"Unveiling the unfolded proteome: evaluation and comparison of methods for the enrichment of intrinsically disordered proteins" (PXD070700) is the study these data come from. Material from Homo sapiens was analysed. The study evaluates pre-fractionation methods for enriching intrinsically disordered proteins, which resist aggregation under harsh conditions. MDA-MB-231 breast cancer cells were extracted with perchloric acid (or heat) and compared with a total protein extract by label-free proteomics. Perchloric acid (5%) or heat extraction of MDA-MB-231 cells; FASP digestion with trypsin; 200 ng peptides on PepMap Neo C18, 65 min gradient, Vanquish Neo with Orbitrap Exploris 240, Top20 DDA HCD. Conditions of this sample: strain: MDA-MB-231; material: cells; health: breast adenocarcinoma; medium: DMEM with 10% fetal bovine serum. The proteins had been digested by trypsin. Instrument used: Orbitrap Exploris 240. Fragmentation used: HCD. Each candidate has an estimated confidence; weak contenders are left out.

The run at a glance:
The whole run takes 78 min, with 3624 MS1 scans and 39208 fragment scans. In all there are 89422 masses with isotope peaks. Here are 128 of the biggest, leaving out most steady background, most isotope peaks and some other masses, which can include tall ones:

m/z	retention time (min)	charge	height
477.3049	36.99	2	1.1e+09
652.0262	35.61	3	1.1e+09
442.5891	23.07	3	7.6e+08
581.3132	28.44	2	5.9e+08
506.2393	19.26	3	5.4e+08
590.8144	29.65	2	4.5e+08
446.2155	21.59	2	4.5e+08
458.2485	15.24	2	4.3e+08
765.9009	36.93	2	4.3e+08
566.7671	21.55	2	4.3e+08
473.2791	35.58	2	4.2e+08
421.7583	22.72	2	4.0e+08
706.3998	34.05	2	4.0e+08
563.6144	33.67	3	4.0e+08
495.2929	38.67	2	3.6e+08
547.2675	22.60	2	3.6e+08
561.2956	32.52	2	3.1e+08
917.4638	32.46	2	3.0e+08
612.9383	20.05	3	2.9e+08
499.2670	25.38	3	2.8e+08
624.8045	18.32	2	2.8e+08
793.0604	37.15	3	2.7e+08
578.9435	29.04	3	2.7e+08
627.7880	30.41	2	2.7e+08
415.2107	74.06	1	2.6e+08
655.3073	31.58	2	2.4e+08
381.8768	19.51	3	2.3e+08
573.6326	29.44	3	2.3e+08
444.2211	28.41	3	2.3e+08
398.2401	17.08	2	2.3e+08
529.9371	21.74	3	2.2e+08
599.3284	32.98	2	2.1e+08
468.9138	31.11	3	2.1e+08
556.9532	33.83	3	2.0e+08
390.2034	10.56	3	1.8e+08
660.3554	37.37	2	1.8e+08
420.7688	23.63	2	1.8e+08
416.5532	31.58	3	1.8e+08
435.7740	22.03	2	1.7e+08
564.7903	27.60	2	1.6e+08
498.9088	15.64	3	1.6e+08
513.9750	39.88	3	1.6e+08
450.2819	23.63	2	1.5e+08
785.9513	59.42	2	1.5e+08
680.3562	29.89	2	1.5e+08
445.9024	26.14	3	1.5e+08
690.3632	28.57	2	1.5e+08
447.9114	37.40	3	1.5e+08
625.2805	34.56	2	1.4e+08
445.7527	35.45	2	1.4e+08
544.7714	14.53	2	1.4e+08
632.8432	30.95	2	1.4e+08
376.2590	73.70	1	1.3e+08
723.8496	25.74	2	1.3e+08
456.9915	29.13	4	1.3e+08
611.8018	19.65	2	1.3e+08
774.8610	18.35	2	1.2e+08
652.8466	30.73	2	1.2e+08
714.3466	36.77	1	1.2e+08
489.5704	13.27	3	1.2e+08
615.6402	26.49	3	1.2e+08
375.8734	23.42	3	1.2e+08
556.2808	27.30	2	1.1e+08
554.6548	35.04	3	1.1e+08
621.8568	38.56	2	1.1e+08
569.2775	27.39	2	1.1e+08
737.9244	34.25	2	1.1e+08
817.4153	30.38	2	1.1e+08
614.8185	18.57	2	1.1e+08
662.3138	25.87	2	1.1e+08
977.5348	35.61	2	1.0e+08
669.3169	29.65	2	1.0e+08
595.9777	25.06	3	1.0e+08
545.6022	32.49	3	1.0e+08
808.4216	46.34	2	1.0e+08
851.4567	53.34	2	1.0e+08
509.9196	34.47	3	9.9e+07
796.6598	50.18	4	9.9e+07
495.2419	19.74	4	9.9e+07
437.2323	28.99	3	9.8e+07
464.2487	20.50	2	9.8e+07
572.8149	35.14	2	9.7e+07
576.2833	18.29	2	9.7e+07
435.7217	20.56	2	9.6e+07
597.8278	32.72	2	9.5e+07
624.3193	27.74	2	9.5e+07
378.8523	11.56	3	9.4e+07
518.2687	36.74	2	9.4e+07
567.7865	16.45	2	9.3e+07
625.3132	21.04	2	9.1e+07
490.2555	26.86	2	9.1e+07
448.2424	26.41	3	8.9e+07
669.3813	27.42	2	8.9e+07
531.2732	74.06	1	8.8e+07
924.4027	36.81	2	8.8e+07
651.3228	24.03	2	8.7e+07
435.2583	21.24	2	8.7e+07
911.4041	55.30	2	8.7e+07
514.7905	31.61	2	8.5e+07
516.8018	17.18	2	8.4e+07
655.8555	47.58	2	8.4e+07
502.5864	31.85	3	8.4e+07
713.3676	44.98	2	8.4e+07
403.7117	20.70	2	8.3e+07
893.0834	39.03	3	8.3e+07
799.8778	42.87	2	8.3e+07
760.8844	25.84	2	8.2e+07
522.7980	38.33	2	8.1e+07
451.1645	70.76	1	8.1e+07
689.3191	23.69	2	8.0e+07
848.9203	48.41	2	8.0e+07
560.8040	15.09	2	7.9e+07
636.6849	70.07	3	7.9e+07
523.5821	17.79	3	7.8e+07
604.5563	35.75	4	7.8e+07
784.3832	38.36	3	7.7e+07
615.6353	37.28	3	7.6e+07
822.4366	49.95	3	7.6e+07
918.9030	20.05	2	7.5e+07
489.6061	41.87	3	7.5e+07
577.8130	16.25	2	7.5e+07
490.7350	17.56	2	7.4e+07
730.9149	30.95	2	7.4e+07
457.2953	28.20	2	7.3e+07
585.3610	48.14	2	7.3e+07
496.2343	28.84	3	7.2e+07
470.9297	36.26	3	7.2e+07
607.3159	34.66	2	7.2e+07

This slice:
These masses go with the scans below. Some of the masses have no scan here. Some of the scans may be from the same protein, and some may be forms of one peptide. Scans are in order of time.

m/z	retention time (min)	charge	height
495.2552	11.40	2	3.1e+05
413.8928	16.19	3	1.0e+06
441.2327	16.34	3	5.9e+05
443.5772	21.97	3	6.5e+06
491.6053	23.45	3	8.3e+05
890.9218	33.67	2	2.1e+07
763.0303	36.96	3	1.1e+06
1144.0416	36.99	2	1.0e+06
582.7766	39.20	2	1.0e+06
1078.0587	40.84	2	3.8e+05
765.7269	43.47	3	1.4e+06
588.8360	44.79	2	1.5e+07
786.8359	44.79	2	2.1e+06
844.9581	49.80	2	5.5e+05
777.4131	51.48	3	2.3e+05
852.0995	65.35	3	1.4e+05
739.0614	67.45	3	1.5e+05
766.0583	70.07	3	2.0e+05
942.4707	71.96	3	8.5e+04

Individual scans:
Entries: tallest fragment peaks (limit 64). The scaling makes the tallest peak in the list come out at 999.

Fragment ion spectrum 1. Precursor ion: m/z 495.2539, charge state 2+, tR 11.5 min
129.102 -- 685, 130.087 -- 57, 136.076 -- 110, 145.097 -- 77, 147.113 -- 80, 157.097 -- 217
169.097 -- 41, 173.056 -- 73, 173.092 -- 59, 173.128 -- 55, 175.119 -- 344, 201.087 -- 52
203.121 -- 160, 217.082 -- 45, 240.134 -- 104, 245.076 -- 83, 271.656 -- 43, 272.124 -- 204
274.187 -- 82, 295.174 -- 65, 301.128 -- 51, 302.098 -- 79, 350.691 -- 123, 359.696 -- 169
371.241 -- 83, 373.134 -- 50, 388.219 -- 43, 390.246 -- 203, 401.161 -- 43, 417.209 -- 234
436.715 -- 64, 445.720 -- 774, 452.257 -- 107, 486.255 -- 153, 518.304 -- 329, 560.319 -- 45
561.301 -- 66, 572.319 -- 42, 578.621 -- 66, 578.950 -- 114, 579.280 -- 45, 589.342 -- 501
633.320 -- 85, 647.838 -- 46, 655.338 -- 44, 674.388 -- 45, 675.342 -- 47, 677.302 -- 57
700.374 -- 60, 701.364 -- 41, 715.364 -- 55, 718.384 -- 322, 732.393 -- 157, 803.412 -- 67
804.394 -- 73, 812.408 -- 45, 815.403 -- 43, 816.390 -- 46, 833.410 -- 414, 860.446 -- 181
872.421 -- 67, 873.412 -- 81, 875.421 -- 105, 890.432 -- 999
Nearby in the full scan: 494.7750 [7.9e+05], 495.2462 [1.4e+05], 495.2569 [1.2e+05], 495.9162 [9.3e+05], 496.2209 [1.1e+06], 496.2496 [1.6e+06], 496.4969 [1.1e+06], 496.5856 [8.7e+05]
Assignment: KGEAQQSNK (confidence 0.80)
Interpreted peaks:
129.102,y1-H2O
130.087,y1-NH3
147.113,y1
169.097,b2-NH3
486.255,precursor-H2O++
675.342,y6
804.394,y7
Probable co-eluting peptide: KGEITGEVR, charge 2, m/z 494.78; its peaks: y1 175.119, y2 274.187, y5 561.301, y6 674.388, b7 715.364, y8 860.446

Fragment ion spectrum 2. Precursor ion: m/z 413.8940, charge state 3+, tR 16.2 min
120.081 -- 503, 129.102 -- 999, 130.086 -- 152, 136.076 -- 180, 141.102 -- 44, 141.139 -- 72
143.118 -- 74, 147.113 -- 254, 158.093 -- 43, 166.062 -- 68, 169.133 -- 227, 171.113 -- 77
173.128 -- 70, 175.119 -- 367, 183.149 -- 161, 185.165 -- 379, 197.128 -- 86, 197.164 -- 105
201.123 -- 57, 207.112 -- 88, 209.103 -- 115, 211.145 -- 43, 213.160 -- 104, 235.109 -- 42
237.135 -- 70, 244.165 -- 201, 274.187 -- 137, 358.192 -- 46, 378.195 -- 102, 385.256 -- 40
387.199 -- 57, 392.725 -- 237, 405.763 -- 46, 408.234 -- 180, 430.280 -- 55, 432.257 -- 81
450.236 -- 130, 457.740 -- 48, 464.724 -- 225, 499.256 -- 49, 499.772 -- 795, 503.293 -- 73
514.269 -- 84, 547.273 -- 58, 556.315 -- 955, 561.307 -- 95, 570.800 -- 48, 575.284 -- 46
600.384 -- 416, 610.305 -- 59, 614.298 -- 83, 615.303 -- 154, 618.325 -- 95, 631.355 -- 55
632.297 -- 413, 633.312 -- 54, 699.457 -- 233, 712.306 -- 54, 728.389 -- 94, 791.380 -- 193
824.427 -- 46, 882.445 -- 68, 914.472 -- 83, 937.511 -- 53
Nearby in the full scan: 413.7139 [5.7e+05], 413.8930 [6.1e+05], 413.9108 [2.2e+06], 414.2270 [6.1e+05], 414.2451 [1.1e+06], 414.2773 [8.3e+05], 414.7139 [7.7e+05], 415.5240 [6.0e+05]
Assignment: VLVHC[Carbamidomethyl]QAGISR (confidence 0.99)
Interpreted peaks:
158.093,y1-NH3
175.119,y1
185.165,a2
213.160,b2
432.257,y4
464.724,y8++
503.293,y5
570.800,y10++
631.355,y6
791.380,y7

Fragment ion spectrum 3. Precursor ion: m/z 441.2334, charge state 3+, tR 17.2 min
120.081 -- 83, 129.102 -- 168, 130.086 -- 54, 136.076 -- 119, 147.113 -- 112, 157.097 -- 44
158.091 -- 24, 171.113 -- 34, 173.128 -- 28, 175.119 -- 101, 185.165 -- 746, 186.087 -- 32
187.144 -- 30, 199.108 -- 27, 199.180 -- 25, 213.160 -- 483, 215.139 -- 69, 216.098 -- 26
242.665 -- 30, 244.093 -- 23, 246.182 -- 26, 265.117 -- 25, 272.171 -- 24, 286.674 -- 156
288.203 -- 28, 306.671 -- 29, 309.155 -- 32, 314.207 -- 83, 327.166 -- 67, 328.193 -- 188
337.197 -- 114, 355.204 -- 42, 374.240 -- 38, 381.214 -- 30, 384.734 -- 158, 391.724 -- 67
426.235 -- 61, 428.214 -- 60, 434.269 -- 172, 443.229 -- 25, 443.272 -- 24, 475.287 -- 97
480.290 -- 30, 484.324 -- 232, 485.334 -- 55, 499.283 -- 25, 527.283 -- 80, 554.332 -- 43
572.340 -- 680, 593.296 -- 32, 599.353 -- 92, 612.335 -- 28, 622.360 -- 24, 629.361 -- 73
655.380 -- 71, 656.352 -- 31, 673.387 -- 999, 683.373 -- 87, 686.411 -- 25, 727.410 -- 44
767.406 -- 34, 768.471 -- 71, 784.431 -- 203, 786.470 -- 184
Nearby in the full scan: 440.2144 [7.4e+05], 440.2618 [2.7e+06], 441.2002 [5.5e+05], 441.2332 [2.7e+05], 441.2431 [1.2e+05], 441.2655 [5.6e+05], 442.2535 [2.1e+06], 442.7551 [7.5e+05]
Assignment: KEEKPAEEHPK (confidence 0.35)
Interpreted peaks:
129.102,y1-H2O
130.086,y1-NH3
147.113,y1
306.671,b5++
612.335,b5
655.380,a6
683.373,b6

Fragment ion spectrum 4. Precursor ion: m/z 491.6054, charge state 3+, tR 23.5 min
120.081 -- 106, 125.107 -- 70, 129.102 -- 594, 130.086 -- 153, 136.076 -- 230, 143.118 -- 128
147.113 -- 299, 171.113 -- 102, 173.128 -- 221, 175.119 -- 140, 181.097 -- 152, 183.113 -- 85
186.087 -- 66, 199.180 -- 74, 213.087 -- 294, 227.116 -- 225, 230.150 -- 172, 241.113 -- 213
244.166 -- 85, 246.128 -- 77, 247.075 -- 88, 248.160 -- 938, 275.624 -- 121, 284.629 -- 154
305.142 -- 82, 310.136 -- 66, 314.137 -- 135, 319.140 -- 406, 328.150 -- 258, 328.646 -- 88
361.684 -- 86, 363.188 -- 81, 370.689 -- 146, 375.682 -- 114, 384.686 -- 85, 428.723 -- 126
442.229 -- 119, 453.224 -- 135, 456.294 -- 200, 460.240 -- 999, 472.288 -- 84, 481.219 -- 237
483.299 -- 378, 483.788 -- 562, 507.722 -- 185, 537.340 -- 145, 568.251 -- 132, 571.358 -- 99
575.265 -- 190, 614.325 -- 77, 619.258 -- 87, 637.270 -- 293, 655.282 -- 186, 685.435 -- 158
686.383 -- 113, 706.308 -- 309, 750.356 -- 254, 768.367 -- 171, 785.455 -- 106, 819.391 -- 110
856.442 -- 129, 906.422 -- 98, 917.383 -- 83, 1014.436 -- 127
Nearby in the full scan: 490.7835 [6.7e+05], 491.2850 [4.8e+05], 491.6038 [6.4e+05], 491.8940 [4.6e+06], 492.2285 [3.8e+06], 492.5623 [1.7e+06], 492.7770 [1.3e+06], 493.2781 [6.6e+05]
Assignment: unassigned

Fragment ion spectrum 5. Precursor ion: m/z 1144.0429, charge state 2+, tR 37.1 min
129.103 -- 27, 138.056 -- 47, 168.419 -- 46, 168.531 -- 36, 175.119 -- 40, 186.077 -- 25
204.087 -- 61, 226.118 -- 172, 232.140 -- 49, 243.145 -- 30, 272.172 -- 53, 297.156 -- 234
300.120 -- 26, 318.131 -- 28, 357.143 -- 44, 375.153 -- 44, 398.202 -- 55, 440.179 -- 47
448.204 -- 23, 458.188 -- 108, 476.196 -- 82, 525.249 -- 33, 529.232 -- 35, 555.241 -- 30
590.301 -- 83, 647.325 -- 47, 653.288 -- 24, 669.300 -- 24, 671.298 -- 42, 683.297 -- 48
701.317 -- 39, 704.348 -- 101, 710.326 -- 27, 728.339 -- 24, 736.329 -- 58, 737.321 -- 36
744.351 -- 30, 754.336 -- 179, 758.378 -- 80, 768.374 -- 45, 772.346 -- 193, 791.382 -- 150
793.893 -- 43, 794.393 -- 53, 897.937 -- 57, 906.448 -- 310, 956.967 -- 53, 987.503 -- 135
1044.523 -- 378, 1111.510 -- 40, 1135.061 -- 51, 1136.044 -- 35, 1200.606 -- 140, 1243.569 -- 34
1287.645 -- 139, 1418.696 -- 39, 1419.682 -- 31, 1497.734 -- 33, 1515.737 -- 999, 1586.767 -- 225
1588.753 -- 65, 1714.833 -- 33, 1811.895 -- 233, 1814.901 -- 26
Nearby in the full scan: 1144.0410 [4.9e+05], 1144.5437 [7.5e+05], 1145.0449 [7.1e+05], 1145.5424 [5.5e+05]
Assignment: TGSETPQAPMSGVGPVSGGPGGFGR (confidence 0.99)
Interpreted peaks:
175.119,y1
226.118,internal-PQ
232.140,y2
297.156,internal-PQA
300.120,internal-SET-H2O
318.131,internal-SET
357.143,b4-H2O
375.153,b4
398.202,internal-TPQA
448.204,a5
458.188,b5-H2O
476.196,b5
525.249,internal-PQAPM
555.241,b6-H2O
590.301,y6
647.325,y7
683.297,b7-H2O
701.317,b7
704.348,y8
744.351,a8
754.336,b8-H2O
758.378,y17++
772.346,b8
791.382,y9
793.893,y18++
794.393,y18++ 13C
897.937,y20-NH3++
906.448,y20++
956.967,y21++
987.503,y11
1044.523,y12
1200.606,y14
1243.569,b13
1287.645,y15
1418.696,y16
1497.734,y17-H2O
1515.737,y17
1586.767,y18
1714.833,y19
1811.895,y20

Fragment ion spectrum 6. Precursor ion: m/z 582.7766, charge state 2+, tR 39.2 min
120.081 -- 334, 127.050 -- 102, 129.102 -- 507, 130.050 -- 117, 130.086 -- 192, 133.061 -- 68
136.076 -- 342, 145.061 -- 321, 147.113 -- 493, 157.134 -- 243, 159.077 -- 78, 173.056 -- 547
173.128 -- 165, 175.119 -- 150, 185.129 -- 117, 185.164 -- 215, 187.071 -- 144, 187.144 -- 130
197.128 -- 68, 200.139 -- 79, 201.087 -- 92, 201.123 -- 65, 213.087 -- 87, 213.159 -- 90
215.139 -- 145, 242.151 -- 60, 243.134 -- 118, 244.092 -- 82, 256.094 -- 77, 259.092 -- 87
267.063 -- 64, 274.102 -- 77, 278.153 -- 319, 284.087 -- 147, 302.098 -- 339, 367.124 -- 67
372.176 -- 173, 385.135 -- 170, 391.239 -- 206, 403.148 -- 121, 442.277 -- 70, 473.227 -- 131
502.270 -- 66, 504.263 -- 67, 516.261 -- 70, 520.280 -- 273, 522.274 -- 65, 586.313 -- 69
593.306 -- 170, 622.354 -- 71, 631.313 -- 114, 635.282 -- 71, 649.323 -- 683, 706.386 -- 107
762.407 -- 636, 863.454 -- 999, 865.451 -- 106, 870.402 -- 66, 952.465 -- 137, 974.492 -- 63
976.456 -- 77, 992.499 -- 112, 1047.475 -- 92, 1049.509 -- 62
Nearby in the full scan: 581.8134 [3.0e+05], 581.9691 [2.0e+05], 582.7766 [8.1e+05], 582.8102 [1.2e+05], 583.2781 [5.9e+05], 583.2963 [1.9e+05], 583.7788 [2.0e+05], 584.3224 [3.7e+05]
Assignment: DGETLEELMK (confidence 0.99)
Interpreted peaks:
129.102,y1-H2O
130.086,y1-NH3
145.061,a2
147.113,y1
159.077,internal-GE-CO
173.056,b2
187.071,internal-GE
187.144,internal-TL-CO
197.128,internal-TL-H2O
215.139,internal-TL
243.134,internal-LE
259.092,internal-EE
274.102,a3
278.153,y2
284.087,b3-H2O
302.098,b3
372.176,internal-LEE
385.135,b4-H2O
391.239,y3
403.148,b4
473.227,internal-ETLE
502.270,y4-H2O
516.261,y9-H2O++
520.280,y4
631.313,y5-H2O
649.323,y5
762.407,y6
863.454,y7
974.492,y8-H2O
992.499,y8
1049.509,y9

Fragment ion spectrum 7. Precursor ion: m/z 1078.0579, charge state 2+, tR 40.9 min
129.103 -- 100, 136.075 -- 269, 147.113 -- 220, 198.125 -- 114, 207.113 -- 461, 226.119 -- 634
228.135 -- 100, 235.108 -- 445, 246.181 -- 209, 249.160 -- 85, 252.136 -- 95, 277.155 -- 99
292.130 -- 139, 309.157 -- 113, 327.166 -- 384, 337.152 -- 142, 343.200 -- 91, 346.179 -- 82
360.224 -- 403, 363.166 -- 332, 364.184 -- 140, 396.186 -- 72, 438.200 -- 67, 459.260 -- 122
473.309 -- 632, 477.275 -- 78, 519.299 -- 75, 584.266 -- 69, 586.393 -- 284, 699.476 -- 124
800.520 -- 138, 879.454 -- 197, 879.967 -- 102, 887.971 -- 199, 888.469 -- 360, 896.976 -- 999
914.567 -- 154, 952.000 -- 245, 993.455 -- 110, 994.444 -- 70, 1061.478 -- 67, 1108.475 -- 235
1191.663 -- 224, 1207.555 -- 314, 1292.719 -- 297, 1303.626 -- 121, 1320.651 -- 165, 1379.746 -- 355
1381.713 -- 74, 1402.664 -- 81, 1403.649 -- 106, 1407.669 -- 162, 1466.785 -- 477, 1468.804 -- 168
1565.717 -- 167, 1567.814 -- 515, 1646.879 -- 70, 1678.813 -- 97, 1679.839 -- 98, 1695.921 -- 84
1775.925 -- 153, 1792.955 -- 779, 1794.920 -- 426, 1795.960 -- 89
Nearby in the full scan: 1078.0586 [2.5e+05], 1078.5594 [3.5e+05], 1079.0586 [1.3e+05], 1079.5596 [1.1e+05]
Assignment: AYQPQISSTNYNTLTLNVK (confidence 0.85)
Interpreted peaks:
129.103,y1-H2O
136.075,immonium Y
147.113,y1
198.125,internal-QP-CO
207.113,a2
226.119,internal-QP
228.135,internal-LN
235.108,b2
246.181,y2
292.130,internal-YQ
343.200,y3-NH3
360.224,y3
363.166,b3
473.309,y4
887.971,y16-H2O++
888.469,y16-NH3++
896.976,y16++
952.000,y17-H2O++
1775.925,y16-NH3
1792.955,y16

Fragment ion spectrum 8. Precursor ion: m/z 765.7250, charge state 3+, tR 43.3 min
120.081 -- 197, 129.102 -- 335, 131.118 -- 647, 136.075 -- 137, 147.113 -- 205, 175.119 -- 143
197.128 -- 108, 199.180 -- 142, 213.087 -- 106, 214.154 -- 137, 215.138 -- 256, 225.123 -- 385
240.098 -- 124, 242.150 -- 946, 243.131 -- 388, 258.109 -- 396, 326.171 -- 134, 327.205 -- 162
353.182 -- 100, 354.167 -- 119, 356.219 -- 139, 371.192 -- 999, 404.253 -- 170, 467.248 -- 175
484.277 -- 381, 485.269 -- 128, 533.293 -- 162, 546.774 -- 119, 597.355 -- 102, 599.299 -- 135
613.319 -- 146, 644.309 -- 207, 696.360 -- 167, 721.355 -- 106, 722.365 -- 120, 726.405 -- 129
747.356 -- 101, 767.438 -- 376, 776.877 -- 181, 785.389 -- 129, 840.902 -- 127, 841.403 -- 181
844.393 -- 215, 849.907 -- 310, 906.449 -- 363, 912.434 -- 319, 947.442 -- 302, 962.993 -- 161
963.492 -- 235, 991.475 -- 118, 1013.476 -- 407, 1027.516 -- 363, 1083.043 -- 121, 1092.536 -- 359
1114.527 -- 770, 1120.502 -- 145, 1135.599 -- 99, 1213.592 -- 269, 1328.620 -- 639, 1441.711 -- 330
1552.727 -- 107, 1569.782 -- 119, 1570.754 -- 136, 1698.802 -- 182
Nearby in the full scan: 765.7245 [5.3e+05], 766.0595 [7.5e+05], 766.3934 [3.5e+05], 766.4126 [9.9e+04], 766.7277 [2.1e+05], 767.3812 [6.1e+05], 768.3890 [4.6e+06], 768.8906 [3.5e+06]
Assignment: IQEIIEQLDVTTSEYEKEK (confidence 0.99)
Interpreted peaks:
129.102,y1-H2O
136.075,immonium Y
147.113,y1
214.154,a2
225.123,b2-NH3
240.098,internal-QE-H2O
242.150,b2
258.109,internal-QE
353.182,b3-H2O
354.167,b3-NH3
356.219,internal-EII
371.192,b3
404.253,y3
467.248,b4-NH3
484.277,b4
533.293,y4
597.355,b5
696.360,y5
721.355,y12++
726.405,b6
776.877,y13-NH3++
785.389,y13++
840.902,y14-H2O++
841.403,y14-NH3++
849.907,y14++
906.449,y15++
912.434,y7
962.993,y16++
963.492,y16++ 13C
1013.476,y8
1027.516,y17++
1083.043,y18-NH3++
1114.527,y9
1213.592,y10
1328.620,y11
1441.711,y12
1552.727,y13-NH3
1569.782,y13
1698.802,y14

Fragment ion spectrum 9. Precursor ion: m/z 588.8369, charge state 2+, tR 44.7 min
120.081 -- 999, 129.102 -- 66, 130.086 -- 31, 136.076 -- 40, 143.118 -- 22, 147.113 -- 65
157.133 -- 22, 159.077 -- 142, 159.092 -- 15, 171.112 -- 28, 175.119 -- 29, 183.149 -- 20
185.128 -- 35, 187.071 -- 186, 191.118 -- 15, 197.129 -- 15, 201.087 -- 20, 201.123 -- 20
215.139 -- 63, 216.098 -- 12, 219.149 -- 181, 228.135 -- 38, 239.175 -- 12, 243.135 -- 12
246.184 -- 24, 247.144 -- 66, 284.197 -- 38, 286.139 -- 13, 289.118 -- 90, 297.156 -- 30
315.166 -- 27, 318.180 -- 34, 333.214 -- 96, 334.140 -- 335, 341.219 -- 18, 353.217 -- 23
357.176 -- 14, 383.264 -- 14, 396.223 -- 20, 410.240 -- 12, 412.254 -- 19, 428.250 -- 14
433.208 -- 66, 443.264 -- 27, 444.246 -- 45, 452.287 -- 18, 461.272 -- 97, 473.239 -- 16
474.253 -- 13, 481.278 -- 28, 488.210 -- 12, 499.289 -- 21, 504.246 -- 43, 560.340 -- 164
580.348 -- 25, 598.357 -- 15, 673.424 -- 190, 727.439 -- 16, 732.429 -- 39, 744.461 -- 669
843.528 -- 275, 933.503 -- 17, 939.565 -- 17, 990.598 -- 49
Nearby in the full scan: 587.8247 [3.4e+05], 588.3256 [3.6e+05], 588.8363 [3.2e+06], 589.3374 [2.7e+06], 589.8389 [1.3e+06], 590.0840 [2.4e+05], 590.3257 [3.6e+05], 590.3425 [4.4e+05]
Assignment: DAFVAIVQSVK (confidence 0.99)
Interpreted peaks:
120.081,immonium F
129.102,y1-H2O
130.086,y1-NH3
143.118,internal-VA-CO
147.113,y1
157.133,internal-AI-CO
159.077,a2
171.112,internal-VA
185.128,internal-AI
187.071,b2
216.098,internal-QS
219.149,internal-FV-CO
228.135,internal-VQ
246.184,y2
247.144,internal-FV
284.197,internal-VAI
297.156,internal-VQS-H2O
315.166,internal-VQS
318.180,internal-AFV
333.214,y3
334.140,b3
341.219,internal-IVQ
383.264,internal-VAIV
412.254,internal-AIVQ
428.250,internal-IVQS
433.208,b4
443.264,y4-H2O
444.246,y4-NH3
461.272,y4
504.246,b5
560.340,y5
673.424,y6
727.439,y7-NH3
744.461,y7
843.528,y8
990.598,y9

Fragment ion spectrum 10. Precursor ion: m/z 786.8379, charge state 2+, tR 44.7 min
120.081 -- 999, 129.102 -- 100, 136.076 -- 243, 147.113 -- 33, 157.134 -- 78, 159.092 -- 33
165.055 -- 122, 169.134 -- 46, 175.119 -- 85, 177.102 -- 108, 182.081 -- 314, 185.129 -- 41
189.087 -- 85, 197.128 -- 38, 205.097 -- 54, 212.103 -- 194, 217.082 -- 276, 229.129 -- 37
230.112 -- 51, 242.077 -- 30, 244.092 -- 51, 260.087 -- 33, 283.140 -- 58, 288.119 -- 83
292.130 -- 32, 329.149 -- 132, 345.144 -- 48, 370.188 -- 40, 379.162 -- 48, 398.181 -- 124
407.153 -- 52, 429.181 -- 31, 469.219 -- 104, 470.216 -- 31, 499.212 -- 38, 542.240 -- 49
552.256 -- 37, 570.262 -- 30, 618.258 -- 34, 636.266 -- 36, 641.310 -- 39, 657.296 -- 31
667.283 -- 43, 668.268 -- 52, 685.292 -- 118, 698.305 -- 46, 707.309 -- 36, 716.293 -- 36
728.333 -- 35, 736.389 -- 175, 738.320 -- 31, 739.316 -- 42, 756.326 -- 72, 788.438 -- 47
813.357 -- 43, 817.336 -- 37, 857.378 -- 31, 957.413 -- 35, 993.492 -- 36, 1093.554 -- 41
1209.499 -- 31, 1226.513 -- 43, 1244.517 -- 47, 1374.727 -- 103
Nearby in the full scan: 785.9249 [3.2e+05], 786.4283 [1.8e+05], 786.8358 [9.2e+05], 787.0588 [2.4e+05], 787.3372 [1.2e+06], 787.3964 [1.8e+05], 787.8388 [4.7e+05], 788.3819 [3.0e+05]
Assignment: SEAPNWATQDSGFY (confidence 0.99)
Interpreted peaks:
120.081,immonium F
136.076,immonium Y
159.092,immonium W
177.102,internal-GF-CO
182.081,y1
189.087,a2
205.097,internal-GF
212.103,internal-PN
217.082,b2
230.112,internal-TQ
242.077,internal-DSG-H2O
244.092,internal-QD
260.087,internal-DSG
283.140,internal-APN
288.119,b3
292.130,internal-SGF
329.149,y2
398.181,internal-PNW
407.153,internal-DSGF
469.219,internal-APNW
499.212,b5
657.296,a6
667.283,b6-H2O
668.268,b6-NH3
685.292,b6
716.293,y6
728.333,a7
738.320,b7-H2O
756.326,b7
817.336,y7
857.378,b8
1226.513,b12-H2O
1244.517,b12

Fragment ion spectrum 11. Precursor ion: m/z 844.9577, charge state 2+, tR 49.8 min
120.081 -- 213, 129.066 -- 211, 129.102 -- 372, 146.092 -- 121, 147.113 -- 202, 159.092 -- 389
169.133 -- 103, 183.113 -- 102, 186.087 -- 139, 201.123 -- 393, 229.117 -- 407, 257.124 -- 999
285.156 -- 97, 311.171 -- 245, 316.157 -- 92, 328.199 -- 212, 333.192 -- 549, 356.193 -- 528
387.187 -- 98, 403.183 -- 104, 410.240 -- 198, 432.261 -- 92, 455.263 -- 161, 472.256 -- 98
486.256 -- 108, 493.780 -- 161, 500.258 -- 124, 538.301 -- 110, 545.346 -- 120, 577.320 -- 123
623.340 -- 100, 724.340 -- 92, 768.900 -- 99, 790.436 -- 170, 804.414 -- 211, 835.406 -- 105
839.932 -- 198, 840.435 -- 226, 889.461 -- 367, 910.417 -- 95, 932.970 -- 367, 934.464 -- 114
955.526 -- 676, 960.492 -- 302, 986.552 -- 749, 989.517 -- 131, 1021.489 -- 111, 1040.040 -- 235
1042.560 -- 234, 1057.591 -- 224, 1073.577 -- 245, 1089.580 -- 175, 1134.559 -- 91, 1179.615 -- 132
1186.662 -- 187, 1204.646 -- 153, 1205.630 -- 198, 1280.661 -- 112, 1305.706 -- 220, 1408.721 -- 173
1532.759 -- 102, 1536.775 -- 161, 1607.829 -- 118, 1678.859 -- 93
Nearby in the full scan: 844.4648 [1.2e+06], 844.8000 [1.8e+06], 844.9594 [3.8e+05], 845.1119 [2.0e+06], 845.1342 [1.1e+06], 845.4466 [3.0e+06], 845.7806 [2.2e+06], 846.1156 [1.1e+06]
Assignment: KNPYLIC[Carbamidomethyl]PATIGDVK (confidence 0.90)
Interpreted peaks:
129.102,y1-H2O
147.113,y1
889.461,b7
960.492,y9
1073.577,y10
1186.662,y11

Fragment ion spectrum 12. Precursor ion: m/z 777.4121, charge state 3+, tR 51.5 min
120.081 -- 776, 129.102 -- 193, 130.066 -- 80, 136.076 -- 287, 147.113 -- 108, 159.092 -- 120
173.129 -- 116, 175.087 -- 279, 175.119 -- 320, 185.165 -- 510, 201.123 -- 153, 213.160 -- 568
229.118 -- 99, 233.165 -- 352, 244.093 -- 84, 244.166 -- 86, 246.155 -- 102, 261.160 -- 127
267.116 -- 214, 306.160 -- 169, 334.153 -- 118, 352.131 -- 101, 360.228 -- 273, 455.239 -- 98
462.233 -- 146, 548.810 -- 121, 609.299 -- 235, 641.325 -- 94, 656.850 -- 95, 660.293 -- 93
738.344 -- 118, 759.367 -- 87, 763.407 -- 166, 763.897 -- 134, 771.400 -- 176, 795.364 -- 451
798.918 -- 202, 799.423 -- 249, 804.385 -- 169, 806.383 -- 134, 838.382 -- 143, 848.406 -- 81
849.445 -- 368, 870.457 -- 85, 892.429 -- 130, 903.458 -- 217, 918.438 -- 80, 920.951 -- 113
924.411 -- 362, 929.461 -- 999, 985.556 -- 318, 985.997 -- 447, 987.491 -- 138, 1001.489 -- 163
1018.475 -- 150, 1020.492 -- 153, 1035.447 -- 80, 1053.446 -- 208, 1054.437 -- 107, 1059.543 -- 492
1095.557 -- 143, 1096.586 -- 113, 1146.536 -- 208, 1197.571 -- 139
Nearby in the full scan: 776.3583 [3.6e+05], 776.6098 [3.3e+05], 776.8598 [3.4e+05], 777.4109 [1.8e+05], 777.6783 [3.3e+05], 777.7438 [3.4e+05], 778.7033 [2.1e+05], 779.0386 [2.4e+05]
Assignment: VLFIC[Carbamidomethyl]TANVTDTIPEPLRDR (confidence 0.90)
Interpreted peaks:
120.081,immonium F
173.129,internal-VT-CO
175.119,y1
185.165,a2
201.123,internal-VT
213.160,b2
233.165,internal-LF-CO
261.160,internal-LF
360.228,b3
548.810,y9++
656.850,y11++
763.407,y13++
771.400,precursor-H2O+++
798.918,y14++
799.423,y14++ 13C
849.445,y15++
920.951,y16-NH3++
929.461,y16++
985.997,y17++
1059.543,y18++
Probable co-eluting peptide: AFVHWYVGEGMEEGEFSEAR, charge 3, m/z 777.35; its peaks: y2 246.155, b4 455.239, y4 462.233, y5 609.299, y6 738.344, y7 795.364, b6 804.385, b7 903.458, y8 924.411, y9 1053.446, b10 1146.536

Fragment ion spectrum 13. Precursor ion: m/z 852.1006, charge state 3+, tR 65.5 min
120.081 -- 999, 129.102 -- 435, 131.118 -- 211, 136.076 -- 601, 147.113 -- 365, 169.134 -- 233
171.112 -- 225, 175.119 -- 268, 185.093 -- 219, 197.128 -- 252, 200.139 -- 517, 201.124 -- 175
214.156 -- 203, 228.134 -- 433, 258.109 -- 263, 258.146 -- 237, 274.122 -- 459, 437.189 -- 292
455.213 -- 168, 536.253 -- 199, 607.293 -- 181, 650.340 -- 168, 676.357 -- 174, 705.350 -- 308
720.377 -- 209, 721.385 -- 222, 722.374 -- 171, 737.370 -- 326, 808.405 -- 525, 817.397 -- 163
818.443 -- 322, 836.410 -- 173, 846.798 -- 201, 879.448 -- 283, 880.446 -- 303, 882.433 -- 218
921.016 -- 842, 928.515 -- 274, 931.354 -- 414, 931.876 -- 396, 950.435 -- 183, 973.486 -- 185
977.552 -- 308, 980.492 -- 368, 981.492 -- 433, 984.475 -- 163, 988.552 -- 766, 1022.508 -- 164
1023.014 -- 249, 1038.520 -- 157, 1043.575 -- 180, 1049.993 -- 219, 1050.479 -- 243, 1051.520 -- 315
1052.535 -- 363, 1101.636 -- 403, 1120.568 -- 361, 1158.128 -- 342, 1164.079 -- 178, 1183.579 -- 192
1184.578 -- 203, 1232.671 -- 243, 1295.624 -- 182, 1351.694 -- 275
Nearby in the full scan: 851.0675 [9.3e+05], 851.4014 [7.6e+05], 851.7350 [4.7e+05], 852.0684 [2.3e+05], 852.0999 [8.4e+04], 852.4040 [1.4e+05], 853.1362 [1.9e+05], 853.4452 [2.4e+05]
Assignment: NLSPVVSNELLEQAFSQFGPVEK, carrying a sodium ion in place of a proton (+21.982 Da) at an undetermined site (confidence 0.40); alternatively KPRETDVRQFQAQAFTEAFER (confidence 0.05)
Interpreted peaks, assuming the first:
120.081,immonium F
129.102,y1-H2O
147.113,y1
200.139,a2
228.134,b2
258.146,y2-H2O
676.357,y6
1022.508,y18++
1023.014,y18++ 13C
1038.520,y9
1120.568,y20++
1164.079,y21++

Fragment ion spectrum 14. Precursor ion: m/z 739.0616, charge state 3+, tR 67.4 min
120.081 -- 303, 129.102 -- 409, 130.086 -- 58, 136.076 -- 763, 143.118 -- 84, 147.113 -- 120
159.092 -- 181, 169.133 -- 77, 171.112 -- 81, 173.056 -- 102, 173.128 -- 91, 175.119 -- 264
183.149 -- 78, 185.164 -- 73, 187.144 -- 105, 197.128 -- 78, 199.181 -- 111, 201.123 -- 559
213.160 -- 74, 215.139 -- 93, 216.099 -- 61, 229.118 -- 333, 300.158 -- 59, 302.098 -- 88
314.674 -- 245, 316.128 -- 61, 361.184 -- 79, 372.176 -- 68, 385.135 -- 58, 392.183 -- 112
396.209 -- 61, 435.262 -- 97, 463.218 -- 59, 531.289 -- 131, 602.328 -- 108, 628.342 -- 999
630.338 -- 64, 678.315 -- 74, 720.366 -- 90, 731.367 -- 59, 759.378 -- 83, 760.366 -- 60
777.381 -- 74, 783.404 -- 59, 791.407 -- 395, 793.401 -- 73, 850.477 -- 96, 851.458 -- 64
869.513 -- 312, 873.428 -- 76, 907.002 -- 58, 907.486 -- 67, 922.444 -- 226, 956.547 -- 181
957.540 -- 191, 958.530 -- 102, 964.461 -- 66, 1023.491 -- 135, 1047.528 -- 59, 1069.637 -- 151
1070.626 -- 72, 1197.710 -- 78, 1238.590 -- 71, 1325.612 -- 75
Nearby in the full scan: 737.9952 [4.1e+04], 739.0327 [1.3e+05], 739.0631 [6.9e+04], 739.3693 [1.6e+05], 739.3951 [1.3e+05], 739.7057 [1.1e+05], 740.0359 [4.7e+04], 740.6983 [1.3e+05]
Assignment: DGETLEELMKLSPEELLLR (confidence 0.90)
Interpreted peaks:
173.056,b2
175.119,y1
302.098,b3
385.135,b4-H2O
435.262,y7++
850.477,y14++
869.513,y7
907.002,y15++
956.547,y8
957.540,y16++
1069.637,y9
1197.710,y10

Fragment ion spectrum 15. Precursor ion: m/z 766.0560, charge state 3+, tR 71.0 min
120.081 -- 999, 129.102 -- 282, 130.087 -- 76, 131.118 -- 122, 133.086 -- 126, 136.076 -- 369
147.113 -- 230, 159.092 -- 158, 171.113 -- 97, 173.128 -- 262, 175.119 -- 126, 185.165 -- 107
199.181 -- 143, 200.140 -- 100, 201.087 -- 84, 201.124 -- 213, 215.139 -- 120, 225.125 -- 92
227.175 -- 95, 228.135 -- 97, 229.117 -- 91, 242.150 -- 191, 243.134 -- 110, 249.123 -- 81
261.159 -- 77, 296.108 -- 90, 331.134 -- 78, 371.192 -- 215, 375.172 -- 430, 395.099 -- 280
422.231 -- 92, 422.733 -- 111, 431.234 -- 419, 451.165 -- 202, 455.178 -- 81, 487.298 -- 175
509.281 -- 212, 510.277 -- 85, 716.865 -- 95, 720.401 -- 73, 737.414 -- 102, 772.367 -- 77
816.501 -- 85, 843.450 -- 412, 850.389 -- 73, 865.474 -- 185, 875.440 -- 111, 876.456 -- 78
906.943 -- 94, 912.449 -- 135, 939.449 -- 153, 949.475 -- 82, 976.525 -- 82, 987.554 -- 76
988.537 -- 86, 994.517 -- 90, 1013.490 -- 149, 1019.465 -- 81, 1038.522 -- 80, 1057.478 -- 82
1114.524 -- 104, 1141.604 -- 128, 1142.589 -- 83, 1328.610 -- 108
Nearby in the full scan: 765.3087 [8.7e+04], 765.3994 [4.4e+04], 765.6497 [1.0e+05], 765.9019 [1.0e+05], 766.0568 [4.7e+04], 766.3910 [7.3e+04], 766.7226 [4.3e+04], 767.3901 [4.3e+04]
Compared with scan 8, this peptide measures about 0.99 Da heavier. The peaks in common include scan 8's b2, b3, y1, y8, y9 and y11. Shifted by that mass, divided by the ion's charge: scan 8's y14++ to 850.389, y15++ to 906.943.
Assignment: IQEIIEQ[Deamidated]LDVTTSEYEKEK (confidence 0.90)
Interpreted peaks:
129.102,y1-H2O
130.087,y1-NH3
136.076,immonium Y
147.113,y1
225.125,b2-NH3
242.150,b2
371.192,b3
850.389,y14++
906.943,y15++
1013.490,y8
1114.524,y9
1328.610,y11

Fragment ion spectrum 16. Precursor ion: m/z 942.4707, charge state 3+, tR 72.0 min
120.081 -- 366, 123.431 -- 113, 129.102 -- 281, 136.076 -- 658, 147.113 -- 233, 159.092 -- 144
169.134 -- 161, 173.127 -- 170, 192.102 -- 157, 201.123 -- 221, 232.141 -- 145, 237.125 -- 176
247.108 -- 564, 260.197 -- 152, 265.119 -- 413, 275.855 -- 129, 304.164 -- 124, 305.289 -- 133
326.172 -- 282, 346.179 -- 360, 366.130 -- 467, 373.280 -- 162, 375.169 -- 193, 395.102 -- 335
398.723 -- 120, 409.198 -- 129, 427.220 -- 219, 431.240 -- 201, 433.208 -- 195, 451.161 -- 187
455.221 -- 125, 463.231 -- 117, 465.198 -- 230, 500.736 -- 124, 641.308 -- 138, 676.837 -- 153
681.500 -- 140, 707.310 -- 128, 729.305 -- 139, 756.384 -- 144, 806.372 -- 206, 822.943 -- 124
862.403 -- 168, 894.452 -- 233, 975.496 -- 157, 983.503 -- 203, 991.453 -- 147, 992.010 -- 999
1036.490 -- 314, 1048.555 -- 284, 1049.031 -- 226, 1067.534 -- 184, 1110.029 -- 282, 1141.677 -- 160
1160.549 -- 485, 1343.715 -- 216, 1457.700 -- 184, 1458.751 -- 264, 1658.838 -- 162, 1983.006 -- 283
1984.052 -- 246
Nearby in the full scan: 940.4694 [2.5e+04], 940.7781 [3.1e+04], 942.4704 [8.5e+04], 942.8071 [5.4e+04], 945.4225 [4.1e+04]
Assignment: YTVSYDIPVETVDSNLM[Oxidation]SHADVIIK (confidence 0.90)
Interpreted peaks:
129.102,y1-H2O
136.076,immonium Y
147.113,y1
237.125,a2
247.108,b2-H2O
260.197,y2
265.119,b2
326.172,internal-DIP
346.179,b3-H2O
366.130,internal-SYD
373.280,y3
375.169,internal-NLM[Oxidation]
427.220,internal-PVET
433.208,b4-H2O
465.198,internal-VSYD
729.305,b6
894.452,y16++
983.503,y18-H2O++
1049.031,y19++
1343.715,y12
1458.751,y13
1658.838,y15

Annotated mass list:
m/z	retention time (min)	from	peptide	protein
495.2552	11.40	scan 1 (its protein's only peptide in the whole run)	KGEAQQSNK (uncertain)	CGN, if the peptide is right (rests on one peptide)
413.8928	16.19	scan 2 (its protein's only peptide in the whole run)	VLVHC[Carbamidomethyl]QAGISR	DUSP2 (or a close relative) (rests on one peptide)
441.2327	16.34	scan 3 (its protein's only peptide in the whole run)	KEEKPAEEHPK (only a guess)	SYNRG, if the peptide is right (rests on one peptide)
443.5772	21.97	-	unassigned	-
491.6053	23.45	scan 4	unassigned	-
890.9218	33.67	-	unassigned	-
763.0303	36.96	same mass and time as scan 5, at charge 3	TGSETPQAPMSGVGPVSGGPGGFGR	PSPC1
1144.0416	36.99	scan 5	TGSETPQAPMSGVGPVSGGPGGFGR	PSPC1
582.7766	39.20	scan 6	DGETLEELMK	PLS3
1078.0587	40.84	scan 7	AYQPQISSTNYNTLTLNVK	LAMA1
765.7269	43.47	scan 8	IQEIIEQLDVTTSEYEKEK	HSPD1
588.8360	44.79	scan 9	DAFVAIVQSVK	ANXA6
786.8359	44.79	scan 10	SEAPNWATQDSGFY	EIF3E
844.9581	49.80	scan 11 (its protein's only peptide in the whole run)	KNPYLIC[Carbamidomethyl]PATIGDVK	SCML2 (rests on one peptide)
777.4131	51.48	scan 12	VLFIC[Carbamidomethyl]TANVTDTIPEPLRDR	LONP1
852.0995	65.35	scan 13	NLSPVVSNELLEQAFSQFGPVEK with a sodium ion in place of a proton (+21.982 Da) (unlocalised) (only a guess)	PSPC1, if the peptide is right
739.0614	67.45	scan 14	DGETLEELMKLSPEELLLR	PLS3
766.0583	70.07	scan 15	IQEIIEQ[Deamidated]LDVTTSEYEKEK	HSPD1
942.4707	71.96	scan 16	YTVSYDIPVETVDSNLM[Oxidation]SHADVIIK	LAMA1

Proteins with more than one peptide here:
- Scans 6 and 14: 2 peptides of Plastin-3 (PLS3, P13797). These scans cover residues 257-275 of its 630 residues.
- Scans 7 and 16: 2 peptides of Laminin subunit alpha-1 (LAMA1, P25391). These scans cover residues 589-613 and 2129-2147 of its 3075 residues.